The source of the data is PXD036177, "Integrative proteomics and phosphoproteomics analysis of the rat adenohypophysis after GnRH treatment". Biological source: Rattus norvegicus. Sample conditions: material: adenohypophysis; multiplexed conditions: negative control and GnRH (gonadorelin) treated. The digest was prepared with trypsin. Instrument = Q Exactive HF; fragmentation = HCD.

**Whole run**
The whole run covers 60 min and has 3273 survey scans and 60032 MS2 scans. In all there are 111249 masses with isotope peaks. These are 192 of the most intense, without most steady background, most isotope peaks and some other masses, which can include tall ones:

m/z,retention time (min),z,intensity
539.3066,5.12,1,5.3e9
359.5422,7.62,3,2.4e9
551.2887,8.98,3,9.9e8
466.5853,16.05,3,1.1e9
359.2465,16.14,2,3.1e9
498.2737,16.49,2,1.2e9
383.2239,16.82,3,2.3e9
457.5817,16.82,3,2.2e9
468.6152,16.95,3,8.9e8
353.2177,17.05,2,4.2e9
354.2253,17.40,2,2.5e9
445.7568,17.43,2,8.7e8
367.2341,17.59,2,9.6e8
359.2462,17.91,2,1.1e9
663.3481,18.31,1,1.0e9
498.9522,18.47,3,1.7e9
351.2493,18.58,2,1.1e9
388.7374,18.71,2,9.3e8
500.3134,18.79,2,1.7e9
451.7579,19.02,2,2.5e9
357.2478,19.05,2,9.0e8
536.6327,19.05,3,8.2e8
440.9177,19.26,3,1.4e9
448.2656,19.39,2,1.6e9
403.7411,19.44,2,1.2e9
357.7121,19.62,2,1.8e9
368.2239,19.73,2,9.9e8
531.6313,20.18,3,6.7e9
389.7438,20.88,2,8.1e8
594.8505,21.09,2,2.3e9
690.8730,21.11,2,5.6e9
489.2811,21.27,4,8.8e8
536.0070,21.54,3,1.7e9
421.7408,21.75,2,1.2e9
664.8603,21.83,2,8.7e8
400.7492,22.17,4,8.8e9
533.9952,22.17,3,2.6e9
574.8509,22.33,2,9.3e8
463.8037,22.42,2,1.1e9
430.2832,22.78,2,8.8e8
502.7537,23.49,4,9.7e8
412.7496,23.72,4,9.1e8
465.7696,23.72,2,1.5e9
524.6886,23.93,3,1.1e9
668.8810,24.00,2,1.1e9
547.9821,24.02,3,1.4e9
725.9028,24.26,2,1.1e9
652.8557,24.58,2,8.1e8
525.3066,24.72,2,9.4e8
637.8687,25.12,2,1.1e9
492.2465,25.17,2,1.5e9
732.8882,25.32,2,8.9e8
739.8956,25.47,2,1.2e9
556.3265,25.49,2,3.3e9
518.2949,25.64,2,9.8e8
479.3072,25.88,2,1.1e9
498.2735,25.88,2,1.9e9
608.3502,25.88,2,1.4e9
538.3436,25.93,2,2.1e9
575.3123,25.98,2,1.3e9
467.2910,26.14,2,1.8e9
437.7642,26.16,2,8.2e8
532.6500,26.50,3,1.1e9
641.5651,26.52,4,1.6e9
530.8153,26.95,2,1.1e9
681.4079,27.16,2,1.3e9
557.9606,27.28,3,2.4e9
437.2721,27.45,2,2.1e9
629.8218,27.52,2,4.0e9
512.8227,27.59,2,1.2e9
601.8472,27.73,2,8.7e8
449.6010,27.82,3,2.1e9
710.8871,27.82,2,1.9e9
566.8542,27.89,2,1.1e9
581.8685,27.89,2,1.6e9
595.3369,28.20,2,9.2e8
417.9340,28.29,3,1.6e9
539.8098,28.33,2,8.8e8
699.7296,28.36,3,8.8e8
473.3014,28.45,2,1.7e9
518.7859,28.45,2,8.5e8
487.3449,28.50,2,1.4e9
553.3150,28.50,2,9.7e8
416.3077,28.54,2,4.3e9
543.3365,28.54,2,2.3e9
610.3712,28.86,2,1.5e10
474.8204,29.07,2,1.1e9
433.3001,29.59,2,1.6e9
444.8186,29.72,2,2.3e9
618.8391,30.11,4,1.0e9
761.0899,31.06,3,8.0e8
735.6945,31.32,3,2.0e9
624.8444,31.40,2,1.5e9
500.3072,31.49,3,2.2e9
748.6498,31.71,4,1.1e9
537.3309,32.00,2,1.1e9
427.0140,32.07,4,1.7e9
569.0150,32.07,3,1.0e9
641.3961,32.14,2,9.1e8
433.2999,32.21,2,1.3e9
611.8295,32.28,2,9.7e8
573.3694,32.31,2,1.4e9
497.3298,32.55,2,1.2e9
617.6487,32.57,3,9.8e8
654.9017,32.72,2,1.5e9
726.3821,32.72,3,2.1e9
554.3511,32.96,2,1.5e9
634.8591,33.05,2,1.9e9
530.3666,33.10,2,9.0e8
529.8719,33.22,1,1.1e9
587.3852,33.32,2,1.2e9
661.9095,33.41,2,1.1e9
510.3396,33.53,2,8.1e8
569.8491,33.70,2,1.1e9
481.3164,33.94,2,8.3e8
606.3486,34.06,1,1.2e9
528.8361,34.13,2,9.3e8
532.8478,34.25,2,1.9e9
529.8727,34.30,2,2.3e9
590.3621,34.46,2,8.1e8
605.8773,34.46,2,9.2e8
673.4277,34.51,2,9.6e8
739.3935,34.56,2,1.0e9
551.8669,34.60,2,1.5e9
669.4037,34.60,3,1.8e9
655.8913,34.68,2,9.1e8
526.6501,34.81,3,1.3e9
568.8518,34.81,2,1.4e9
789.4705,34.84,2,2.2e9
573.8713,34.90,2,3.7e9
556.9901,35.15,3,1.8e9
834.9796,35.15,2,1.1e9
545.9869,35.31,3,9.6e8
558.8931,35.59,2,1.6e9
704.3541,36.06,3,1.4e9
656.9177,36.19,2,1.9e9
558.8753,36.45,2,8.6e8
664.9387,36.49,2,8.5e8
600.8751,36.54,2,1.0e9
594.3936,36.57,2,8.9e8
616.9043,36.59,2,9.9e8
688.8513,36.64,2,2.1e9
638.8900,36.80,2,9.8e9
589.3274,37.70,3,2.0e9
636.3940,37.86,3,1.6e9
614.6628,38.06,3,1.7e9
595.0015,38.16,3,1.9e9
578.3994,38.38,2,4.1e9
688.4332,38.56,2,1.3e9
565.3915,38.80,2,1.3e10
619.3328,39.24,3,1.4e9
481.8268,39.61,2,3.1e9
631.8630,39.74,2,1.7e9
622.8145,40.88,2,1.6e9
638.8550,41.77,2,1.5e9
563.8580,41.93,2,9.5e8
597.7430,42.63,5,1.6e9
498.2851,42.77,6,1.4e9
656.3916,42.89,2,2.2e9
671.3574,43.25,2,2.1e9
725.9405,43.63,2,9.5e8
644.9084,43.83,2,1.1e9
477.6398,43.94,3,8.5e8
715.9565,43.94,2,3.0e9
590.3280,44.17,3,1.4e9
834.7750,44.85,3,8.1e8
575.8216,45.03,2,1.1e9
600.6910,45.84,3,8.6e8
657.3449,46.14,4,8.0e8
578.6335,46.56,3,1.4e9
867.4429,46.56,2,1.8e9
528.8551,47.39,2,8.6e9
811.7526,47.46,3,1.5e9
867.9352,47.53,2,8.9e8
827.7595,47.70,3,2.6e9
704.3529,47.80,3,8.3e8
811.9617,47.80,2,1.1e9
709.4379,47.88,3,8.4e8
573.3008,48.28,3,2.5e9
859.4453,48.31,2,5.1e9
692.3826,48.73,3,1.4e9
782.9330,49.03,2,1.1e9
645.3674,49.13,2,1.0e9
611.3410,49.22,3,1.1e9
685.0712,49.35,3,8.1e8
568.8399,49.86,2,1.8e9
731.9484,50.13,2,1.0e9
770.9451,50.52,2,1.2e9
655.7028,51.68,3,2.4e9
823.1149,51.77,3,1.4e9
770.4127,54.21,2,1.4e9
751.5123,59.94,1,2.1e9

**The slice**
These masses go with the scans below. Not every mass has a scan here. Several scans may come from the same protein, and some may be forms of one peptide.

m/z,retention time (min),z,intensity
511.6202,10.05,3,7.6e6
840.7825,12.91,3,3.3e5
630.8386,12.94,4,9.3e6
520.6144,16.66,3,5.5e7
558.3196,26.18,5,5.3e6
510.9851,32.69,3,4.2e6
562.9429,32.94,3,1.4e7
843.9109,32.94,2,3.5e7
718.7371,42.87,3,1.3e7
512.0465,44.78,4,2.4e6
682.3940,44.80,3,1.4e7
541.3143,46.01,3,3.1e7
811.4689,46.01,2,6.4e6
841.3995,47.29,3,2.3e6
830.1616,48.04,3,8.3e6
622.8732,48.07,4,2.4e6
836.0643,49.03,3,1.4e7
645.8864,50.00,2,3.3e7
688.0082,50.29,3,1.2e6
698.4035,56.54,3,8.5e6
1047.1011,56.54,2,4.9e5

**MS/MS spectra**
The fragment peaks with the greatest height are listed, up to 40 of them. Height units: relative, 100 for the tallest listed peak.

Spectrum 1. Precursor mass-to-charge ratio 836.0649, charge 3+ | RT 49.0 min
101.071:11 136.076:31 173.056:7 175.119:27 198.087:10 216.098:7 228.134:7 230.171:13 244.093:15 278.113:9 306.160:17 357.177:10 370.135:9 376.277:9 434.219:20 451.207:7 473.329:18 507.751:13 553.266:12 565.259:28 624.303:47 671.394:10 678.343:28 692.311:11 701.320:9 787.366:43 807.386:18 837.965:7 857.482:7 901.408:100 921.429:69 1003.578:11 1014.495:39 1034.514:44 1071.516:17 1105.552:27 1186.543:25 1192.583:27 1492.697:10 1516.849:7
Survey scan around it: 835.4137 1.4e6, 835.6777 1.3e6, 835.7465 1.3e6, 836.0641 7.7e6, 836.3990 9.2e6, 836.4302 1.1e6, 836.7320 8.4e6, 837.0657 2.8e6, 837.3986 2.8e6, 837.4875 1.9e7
Fragment ions:
y1	175.119
y2	306.160
y3	434.219
y4	565.259
y5	678.343
y6	807.386
y7	921.429
y8	1034.514
y9	1105.552
y10	1192.583
y13	1492.697
b2	553.266
b3	624.303
b4	787.366
b5	901.408
b6	1014.495
b7	1071.516
b8	1186.543
int. GD	173.056
int. QS-18	198.087
int. QS	216.098
int. NI	228.134
int. DQ	244.093
int. YN	278.113
int. INE	357.177
immonium Q	101.071
immonium Y	136.076
intact tag	230.171
Putative IDs:
  [+229.1629]-YC[+57.0215]AYNIGDQSAINELMQMR | 99%
Source protein: Signal recognition particle subunit SRP68 (Srp68, A0A8I6G2B2)

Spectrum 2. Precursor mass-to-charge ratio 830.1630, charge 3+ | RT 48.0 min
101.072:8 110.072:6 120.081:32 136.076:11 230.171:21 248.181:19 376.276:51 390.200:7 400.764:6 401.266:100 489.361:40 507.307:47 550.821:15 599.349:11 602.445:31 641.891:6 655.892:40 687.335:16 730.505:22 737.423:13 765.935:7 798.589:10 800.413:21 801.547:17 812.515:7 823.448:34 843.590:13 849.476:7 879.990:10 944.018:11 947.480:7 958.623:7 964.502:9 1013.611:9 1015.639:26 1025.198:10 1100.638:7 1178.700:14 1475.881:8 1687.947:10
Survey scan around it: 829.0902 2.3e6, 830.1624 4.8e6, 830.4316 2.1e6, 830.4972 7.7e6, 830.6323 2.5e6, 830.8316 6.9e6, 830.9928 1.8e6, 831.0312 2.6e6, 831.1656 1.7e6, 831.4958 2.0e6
Fragment ions:
y1	376.276
y2	489.361
y3	602.445
y4	730.505
y5	843.590
y6	958.623
y7	1015.639
y8	1178.700
y11	1475.881
y13	1687.947
b3^2+	401.266
b5	1013.611
b5^2+	507.307
b6	1100.638
b6^2+	550.821
b7^2+	599.349
b8^2+	655.892
b9^2+	737.423
b10^2+	765.935
b11^2+	823.448
b12^2+	879.990
b13^2+	944.018
immonium Q	101.072
immonium Y	136.076
intact tag	230.171
Putative IDs:
  [+229.1629]-K[+229.1629]VDPDSPLYGDLQLLK[+229.1629] | 99%
Source protein: Ubiquitin-conjugating enzyme E2 Q2 (Ube2q2l, A6JZZ5)

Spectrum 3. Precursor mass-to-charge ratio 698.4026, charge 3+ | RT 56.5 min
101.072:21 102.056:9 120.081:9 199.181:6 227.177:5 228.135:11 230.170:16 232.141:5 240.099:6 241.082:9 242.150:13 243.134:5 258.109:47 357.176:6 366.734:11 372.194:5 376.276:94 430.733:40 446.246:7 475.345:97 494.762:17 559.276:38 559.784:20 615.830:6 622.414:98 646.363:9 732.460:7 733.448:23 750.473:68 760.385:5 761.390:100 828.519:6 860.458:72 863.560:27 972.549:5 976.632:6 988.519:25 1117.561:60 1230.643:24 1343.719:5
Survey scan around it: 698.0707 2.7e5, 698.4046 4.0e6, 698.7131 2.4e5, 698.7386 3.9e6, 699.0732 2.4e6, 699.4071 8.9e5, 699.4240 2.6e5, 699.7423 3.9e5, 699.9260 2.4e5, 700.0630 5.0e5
Fragment ions:
y1	376.276
y2	475.345
y3	622.414
y4	750.473
y5	863.560
b2	446.246
b4	646.363
b5	761.390
b6	860.458
b7	988.519
b8	1117.561
b9	1230.643
b10	1343.719
y4-18	732.460
y4-17	733.448
int. LL-28	199.181
int. LL	227.177
int. VQ	228.135
int. QE-18	240.099
int. LQ	242.150
int. EL	243.134
int. QE	258.109
int. VQE	357.176
immonium Q	101.072
immonium E	102.056
immonium F	120.081
intact tag	230.170
Putative IDs:
  [+229.1629]-TDLSDVQELLQFVK[+229.1629] | 99%
Source protein: Protein O-glucosyltransferase 1 (Poglut1, G3V9D0)

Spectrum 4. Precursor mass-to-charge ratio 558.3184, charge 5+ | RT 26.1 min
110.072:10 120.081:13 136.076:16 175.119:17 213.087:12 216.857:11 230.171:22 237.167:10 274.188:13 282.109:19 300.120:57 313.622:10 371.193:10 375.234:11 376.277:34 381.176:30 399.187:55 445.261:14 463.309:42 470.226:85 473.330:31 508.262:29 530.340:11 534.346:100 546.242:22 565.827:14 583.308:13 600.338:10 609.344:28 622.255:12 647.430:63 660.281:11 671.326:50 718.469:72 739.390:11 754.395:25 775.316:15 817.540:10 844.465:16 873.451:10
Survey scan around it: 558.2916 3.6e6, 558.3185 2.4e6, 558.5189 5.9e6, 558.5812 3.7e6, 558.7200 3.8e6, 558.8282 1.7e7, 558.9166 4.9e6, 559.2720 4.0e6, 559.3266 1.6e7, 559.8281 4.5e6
Fragment ions:
y1	376.277
y2	473.330
y2^2+	237.167
b6^2+	565.827
b7^2+	609.344
b14^3+	739.390
b7-18^2+	600.338
intact tag	230.171
Putative IDs:
  [+229.1629]-K[+229.1629]LDEDASPNEEK[+229.1629]GDVPK[+229.1629] | 90%
Source protein: Kinesin light chain (Klc2, A0A8I5Y868)

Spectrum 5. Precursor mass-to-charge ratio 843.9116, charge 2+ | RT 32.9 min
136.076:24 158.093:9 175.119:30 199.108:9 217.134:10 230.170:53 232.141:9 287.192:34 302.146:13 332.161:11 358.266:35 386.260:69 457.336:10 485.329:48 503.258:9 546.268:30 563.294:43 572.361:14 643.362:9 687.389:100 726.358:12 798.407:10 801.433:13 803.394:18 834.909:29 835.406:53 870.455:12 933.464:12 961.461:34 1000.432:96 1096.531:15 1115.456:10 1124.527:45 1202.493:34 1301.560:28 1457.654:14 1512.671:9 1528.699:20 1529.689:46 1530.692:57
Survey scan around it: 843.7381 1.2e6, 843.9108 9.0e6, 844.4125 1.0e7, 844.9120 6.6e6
Fragment ions:
y1	175.119
y2	232.141
y5	563.294
y6	726.358
y8	1000.432
y9	1115.456
y10	1202.493
y11	1301.560
b1	287.192
b2	386.260
b3	485.329
b4	572.361
b5	687.389
b6	801.433
b7	961.461
b8	1124.527
y1-17	158.093
y3-17	302.146
y5-17	546.268
a2	358.266
a3	457.336
a7	933.464
a8	1096.531
precursor-18^2+	834.909
int. PFS	332.161
immonium Y	136.076
intact tag	230.170
precursor-18^2+ 13C	835.406
Putative IDs:
  [+229.1629]-GVVSDNC[+57.0215]YPFSGR | 99%
Source protein: Tubulointerstitial nephritis antigen-like (Tinagl1, Q9EQT5)

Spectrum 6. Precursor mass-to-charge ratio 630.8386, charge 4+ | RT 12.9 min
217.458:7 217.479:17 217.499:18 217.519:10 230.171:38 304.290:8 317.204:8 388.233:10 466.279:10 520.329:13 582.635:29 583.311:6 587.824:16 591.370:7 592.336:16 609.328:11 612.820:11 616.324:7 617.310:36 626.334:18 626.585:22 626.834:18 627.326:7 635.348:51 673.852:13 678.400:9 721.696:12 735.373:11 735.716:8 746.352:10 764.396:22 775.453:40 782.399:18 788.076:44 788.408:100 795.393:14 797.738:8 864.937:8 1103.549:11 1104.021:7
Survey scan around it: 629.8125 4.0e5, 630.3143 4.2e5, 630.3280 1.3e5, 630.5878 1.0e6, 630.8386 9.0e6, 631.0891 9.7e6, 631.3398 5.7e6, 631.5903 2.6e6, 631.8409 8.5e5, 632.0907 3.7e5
Fragment ions:
y3	520.329
y4	591.370
y5	678.400
y6	775.453
y7^2+	466.279
y9^2+	587.824
y12^3+	592.336
y13^3+	635.348
y17^3+	735.373
b1	317.204
b2	388.233
b5	617.310
b6	746.352
b8^2+	609.328
b9^2+	673.852
b11^2+	795.393
b12^3+	582.635
b12-17^2+	864.937
precursor-18^4+	626.334
precursor-17^4+	626.585
intact tag	230.171
precursor-17^4+ 13C	626.834
Putative IDs:
  [+229.1629]-SAGGDENK[+229.1629]ENERPSAGSK[+229.1629] | 99%
Source protein: Signal recognition particle subunit SRP68 (Srp68, A0A8I6G2B2)

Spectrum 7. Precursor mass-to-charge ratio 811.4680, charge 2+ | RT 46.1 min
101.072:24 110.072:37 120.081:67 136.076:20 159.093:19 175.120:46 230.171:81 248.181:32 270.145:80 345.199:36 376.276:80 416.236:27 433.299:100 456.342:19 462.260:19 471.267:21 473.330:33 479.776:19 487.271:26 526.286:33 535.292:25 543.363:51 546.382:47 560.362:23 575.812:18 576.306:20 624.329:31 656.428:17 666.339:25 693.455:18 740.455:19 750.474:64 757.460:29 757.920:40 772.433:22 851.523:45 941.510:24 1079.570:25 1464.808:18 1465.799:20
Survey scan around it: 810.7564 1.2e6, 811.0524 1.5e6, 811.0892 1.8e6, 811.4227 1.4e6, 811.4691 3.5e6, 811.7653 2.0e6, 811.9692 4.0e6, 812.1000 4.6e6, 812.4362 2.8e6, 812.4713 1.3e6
Fragment ions:
y1	175.120
y5	543.363
y7	772.433
b1	345.199
b2	416.236
b3	487.271
b4	624.329
b8	1079.570
b9^2+	575.812
immonium H	110.072
intact tag	230.171
Putative IDs:
  [+229.1629]-DAAHLLNDALAIR | 99%
Source protein: Kinesin light chain (Klc2, A0A8I5Y868)

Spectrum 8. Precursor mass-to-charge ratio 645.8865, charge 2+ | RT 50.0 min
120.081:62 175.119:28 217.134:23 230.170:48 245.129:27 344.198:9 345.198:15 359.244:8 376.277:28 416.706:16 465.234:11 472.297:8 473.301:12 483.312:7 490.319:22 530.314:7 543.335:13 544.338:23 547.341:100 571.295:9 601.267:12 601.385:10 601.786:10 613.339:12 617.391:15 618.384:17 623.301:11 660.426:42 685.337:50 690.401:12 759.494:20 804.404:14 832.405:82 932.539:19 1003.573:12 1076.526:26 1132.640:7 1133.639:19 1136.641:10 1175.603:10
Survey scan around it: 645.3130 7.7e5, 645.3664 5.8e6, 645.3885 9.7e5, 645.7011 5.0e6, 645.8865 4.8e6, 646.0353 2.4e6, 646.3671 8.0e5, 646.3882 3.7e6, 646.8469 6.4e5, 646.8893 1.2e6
Fragment ions:
y1	175.119
y3	359.244
b2	472.297
b3	543.335
b4	690.401
b6	932.539
b7	1003.573
immonium F	120.081
intact tag	230.170
Putative IDs:
  [+229.1629]-ELAFLEALR | 99%
Source protein: Ethanolamine-phosphate cytidylyltransferase (Pcyt2, O88637)

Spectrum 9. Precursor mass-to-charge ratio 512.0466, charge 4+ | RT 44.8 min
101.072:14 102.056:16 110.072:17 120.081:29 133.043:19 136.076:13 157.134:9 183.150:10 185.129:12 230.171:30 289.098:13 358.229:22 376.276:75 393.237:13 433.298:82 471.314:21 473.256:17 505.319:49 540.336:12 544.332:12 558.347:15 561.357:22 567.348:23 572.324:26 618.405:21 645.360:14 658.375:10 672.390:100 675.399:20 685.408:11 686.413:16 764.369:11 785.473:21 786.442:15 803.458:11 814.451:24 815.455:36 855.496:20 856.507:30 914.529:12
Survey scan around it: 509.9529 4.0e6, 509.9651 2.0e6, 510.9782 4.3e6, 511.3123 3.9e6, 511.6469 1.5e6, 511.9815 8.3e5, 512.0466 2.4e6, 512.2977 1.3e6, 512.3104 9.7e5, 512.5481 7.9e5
Fragment ions:
y1	376.276
y2	433.298
y3	561.357
y4	675.399
y5	803.458
b1	358.229
b2	471.314
b3	558.347
b4	672.390
b5	785.473
b6	856.507
y3-17	544.332
y4-17	658.375
b3-18	540.336
int. LA-28	157.134
int. LA	185.129
int. C[+57.0215]Q	289.098
immonium Q	101.072
immonium C(cam)	133.043
intact tag	230.171
Putative IDs:
  [+229.1629]-QLSNLALLC[+57.0215]QNQGK[+229.1629] | 99%
Source protein: Kinesin light chain (Klc2, A0A8I5Y868)
Further peaks fit a co-eluting peptide: [+229.1629]-QDVIEVIEK[+229.1629] [z=3] - b2 473.256, y2 505.319, b3 572.324, y3 618.405, b4 685.408, b5 814.451

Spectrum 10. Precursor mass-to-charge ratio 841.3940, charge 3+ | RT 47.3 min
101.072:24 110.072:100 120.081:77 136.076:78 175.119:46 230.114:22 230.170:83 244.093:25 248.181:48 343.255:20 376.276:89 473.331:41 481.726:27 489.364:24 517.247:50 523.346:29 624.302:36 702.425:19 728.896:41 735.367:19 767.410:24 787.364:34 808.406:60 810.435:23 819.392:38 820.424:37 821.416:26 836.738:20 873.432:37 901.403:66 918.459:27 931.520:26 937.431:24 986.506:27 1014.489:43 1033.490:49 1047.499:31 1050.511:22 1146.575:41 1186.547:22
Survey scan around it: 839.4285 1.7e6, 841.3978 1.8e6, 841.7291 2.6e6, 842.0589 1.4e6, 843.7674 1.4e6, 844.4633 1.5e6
Compared with scan 1, the neutral mass is about 15.99 Da heavier. Shared peaks include that scan's b3, b4, b5, b6, b8 and y1. Shifted by that mass: scan 1's y7 to 937.431, y8 to 1050.511.
Fragment ions:
y1	175.119
y7	937.431
y8	1050.511
b3	624.302
b4	787.364
b5	901.403
b6	1014.489
b8	1186.547
y7-64	873.432
y8-64	986.506
y8-17	1033.490
y8-17^2+	517.247
immonium Q	101.072
immonium Y	136.076
intact tag	230.170
Putative IDs:
  [+229.1629]-YC[+57.0215]AYNIGDQSAINELM[+15.9949]QMR | 65%
  [+229.1629]-YC[+57.0215]AYNIGDQSAINELMQM[+15.9949]R | 25%
The site of the modification is ambiguous.
Source protein: Signal recognition particle subunit SRP68 (Srp68, A0A8I6G2B2)

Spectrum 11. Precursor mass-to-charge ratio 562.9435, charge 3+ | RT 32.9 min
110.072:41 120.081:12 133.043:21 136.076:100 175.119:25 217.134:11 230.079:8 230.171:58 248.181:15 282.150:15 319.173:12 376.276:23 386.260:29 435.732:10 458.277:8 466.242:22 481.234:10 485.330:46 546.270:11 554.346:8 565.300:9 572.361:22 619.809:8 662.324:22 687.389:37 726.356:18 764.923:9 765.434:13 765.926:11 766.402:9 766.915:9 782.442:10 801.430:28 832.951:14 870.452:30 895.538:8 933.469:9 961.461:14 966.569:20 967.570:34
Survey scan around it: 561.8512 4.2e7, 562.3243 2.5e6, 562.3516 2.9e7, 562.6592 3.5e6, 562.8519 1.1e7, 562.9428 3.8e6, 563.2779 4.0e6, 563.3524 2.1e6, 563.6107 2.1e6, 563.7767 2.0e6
The same neutral mass as scan 5, at another charge and at about the same time. Recurring here: that scan's b2, b3, b4, b5, b6, b7, y1 and y6.
Fragment ions:
y1	175.119
y3	319.173
y4	466.242
y5^2+	282.150
y6	726.356
b2	386.260
b3	485.330
b4	572.361
b5	687.389
b6	801.430
b7	961.461
y5-17	546.270
b4-18	554.346
a7	933.469
int. DN	230.079
immonium F	120.081
immonium C(cam)	133.043
immonium Y	136.076
intact tag	230.171
Putative IDs:
  [+229.1629]-GVVSDNC[+57.0215]YPFSGR | 99%
Source protein: Tubulointerstitial nephritis antigen-like (Tinagl1, Q9EQT5)

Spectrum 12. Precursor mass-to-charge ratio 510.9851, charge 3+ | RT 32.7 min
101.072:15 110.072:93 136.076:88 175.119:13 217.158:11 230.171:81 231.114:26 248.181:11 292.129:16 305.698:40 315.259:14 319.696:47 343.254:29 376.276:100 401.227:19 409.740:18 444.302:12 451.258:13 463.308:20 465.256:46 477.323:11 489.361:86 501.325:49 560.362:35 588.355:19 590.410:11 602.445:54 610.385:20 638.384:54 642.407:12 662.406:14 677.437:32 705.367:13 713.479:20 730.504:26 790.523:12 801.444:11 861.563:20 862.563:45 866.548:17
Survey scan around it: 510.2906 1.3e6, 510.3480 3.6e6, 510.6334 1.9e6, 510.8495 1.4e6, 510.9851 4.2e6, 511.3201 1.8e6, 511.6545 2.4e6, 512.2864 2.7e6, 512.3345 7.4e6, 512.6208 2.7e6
Fragment ions:
y1	376.276
y2	489.361
y3	602.445
y4	730.504
b1	343.254
b3	501.325
b4	638.384
b4^2+	319.696
b5	801.444
b5^2+	401.227
b6^2+	465.256
y4-17	713.479
a1	315.259
a4	610.385
int. YQ	292.129
immonium Q	101.072
immonium H	110.072
immonium Y	136.076
intact tag	230.171
Putative IDs:
  [+229.1629]-LGTHYQIIK[+229.1629] | 98%
Source protein: Protein O-glucosyltransferase 1 (Poglut1, G3V9D0)

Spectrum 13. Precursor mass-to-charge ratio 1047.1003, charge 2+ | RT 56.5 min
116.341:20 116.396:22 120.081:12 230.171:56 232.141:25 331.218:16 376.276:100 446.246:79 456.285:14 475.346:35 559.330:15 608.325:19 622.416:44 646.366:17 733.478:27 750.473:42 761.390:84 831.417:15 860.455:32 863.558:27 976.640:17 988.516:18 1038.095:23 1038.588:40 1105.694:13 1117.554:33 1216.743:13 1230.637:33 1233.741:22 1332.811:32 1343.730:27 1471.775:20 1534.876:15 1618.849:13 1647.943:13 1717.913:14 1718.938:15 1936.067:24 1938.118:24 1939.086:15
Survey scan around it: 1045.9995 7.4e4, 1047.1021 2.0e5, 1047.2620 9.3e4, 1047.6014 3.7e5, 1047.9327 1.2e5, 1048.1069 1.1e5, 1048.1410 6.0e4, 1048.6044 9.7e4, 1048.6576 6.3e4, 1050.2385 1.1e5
Same neutral mass as scan 3, in a different charge state and at about the same time. The peaks in common include scan 3's b8, b9, b10, y1, y2, y3, y4 and y5.
Fragment ions:
y1	376.276
y2	475.346
y3	622.416
y4	750.473
y5	863.558
y6	976.640
y7	1105.694
y8	1233.741
y9	1332.811
y11	1534.876
y12	1647.943
b1	331.218
b2	446.246
b3	559.330
b4	646.366
b5	761.390
b6	860.455
b7	988.516
b8	1117.554
b9	1230.637
b10	1343.730
b11	1471.775
b12	1618.849
b13	1717.913
precursor-18^2+	1038.095
precursor-17^2+	1038.588
immonium F	120.081
intact tag	230.171
Putative IDs:
  [+229.1629]-TDLSDVQELLQFVK[+229.1629] | 99%
Source protein: Protein O-glucosyltransferase 1 (Poglut1, G3V9D0)

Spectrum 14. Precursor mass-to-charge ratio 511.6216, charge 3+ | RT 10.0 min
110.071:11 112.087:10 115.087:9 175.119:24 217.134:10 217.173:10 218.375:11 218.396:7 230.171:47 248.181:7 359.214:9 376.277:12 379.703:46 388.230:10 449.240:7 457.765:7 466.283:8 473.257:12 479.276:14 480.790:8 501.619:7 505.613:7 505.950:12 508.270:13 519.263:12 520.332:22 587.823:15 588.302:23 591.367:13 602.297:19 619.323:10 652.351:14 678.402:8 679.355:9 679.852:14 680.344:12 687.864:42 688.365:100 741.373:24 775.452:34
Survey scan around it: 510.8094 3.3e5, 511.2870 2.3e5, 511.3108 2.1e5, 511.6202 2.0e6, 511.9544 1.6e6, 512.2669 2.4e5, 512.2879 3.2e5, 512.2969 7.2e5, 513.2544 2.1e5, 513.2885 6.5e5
Compared with scan 6, the neutral mass is about 987.48 Da lighter. The peaks in common include that scan's y3, y4, y5, y6, y7^2+ and y9^2+.
Fragment ions:
y1	376.277
y3	520.332
y4	591.367
y5	678.402
y6	775.452
y6^2+	388.230
y7^2+	466.283
y9^2+	587.823
b1	359.214
b2	473.257
b3	602.297
b4^2+	379.703
y7-17^2+	457.765
b4-17	741.373
precursor-18^3+	505.613
precursor-17^3+	505.950
immonium R-17	112.087
intact tag	230.171
Putative IDs:
  [+229.1629]-ENERPSAGSK[+229.1629] | 99%
Source protein: Signal recognition particle subunit SRP68 (Srp68, A0A8I6G2B2)

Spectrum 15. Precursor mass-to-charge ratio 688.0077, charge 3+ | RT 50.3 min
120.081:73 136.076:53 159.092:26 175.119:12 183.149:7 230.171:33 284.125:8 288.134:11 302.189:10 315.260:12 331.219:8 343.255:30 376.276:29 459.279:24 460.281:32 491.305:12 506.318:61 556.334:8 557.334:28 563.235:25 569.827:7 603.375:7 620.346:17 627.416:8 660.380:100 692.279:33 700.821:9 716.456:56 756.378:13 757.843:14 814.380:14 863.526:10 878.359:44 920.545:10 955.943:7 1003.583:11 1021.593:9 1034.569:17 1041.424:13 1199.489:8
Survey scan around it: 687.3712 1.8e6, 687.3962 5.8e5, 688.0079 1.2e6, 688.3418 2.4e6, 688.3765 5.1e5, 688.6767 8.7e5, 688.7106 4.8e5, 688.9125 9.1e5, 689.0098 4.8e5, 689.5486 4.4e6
Fragment ions:
y1	175.119
y4	563.235
y5	692.279
y6	878.359
y7	1041.424
y9	1199.489
b1	343.255
b2	506.318
b3	603.375
b4	716.456
b5	863.526
b6	920.545
b7	1021.593
b7-18	1003.583
a1	315.260
immonium F	120.081
immonium Y	136.076
immonium W	159.092
intact tag	230.171
Putative IDs:
  [+229.1629]-IYPIFGTYWENC[+57.0215]NR | 99%
Source protein: Tubulointerstitial nephritis antigen-like (Tinagl1, Q9EQT5)

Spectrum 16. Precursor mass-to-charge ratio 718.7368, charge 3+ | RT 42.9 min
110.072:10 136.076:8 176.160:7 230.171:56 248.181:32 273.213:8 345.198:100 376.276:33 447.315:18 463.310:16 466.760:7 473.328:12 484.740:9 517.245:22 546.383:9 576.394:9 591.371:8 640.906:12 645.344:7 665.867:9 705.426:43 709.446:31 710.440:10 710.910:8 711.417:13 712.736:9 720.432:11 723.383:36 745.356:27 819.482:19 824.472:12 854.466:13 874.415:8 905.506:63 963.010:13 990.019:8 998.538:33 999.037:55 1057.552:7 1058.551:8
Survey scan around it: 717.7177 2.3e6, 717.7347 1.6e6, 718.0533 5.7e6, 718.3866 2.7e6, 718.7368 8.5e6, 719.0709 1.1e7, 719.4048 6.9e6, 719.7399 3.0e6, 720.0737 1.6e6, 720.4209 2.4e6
Fragment ions:
y1	376.276
y2	447.315
y3	546.383
y4	709.446
y5	824.472
y6^2+	591.371
y7^2+	640.906
y8^2+	705.426
y10^2+	819.482
y12^2+	905.506
b1	345.198
b3	517.245
b5	745.356
b8^2+	665.867
b9^2+	723.383
precursor-18^3+	712.736
immonium Y	136.076
intact tag	230.171
Putative IDs:
  [+229.1629]-N[+0.9840]GDLDEVK[+229.1629]DYVAK[+229.1629] | 99%
Source protein: Myotrophin (Mtpn, P62775)

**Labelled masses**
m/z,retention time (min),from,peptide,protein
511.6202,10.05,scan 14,[+229.1629]-ENERPSAGSK[+229.1629],Srp68
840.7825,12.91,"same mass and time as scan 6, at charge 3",[+229.1629]-SAGGDENK[+229.1629]ENERPSAGSK[+229.1629],Srp68
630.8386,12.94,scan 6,[+229.1629]-SAGGDENK[+229.1629]ENERPSAGSK[+229.1629],Srp68
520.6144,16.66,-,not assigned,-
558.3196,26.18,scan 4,[+229.1629]-K[+229.1629]LDEDASPNEEK[+229.1629]GDVPK[+229.1629],Klc2
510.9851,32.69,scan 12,[+229.1629]-LGTHYQIIK[+229.1629],Poglut1
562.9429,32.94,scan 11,[+229.1629]-GVVSDNC[+57.0215]YPFSGR,Tinagl1
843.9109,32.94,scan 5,[+229.1629]-GVVSDNC[+57.0215]YPFSGR,Tinagl1
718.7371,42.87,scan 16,[+229.1629]-N[+0.9840]GDLDEVK[+229.1629]DYVAK[+229.1629],Mtpn
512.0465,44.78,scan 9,[+229.1629]-QLSNLALLC[+57.0215]QNQGK[+229.1629],Klc2
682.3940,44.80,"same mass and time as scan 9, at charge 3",[+229.1629]-QLSNLALLC[+57.0215]QNQGK[+229.1629],Klc2
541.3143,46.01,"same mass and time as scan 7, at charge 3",[+229.1629]-DAAHLLNDALAIR,Klc2
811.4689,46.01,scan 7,[+229.1629]-DAAHLLNDALAIR,Klc2
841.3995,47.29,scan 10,[+229.1629]-YC[+57.0215]AYNIGDQSAINELM[+15.9949]QMR (site uncertain),Srp68
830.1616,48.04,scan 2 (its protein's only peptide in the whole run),[+229.1629]-K[+229.1629]VDPDSPLYGDLQLLK[+229.1629],Ube2q2l (rests on one peptide)
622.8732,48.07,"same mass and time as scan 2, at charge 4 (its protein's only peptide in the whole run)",[+229.1629]-K[+229.1629]VDPDSPLYGDLQLLK[+229.1629],Ube2q2l (rests on one peptide)
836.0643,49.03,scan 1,[+229.1629]-YC[+57.0215]AYNIGDQSAINELMQMR,Srp68
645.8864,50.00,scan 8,[+229.1629]-ELAFLEALR,Pcyt2
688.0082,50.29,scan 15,[+229.1629]-IYPIFGTYWENC[+57.0215]NR,Tinagl1
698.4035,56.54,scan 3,[+229.1629]-TDLSDVQELLQFVK[+229.1629],Poglut1
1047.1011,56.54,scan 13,[+229.1629]-TDLSDVQELLQFVK[+229.1629],Poglut1

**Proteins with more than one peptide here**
- Scans 1, 6, 10 and 14: 3 peptides of Signal recognition particle subunit SRP68 (Srp68, A0A8I6G2B2). These scans cover residues 99-116 and 313-331 of its 693 residues.
- Scans 3, 12 and 13: 2 peptides of Protein O-glucosyltransferase 1 (Poglut1, G3V9D0). These scans cover residues 85-93 and 316-329 of its 392 residues.
- Scans 4, 7 and 9: 3 peptides of Kinesin light chain (Klc2, A0A8I5Y868). These scans cover residues 215-231, 328-340 and 396-409 of its 692 residues.
- Scans 5, 11 and 15: 2 peptides of Tubulointerstitial nephritis antigen-like (Tinagl1, Q9EQT5). These scans cover residues 110-123 and 285-297 of its 467 residues.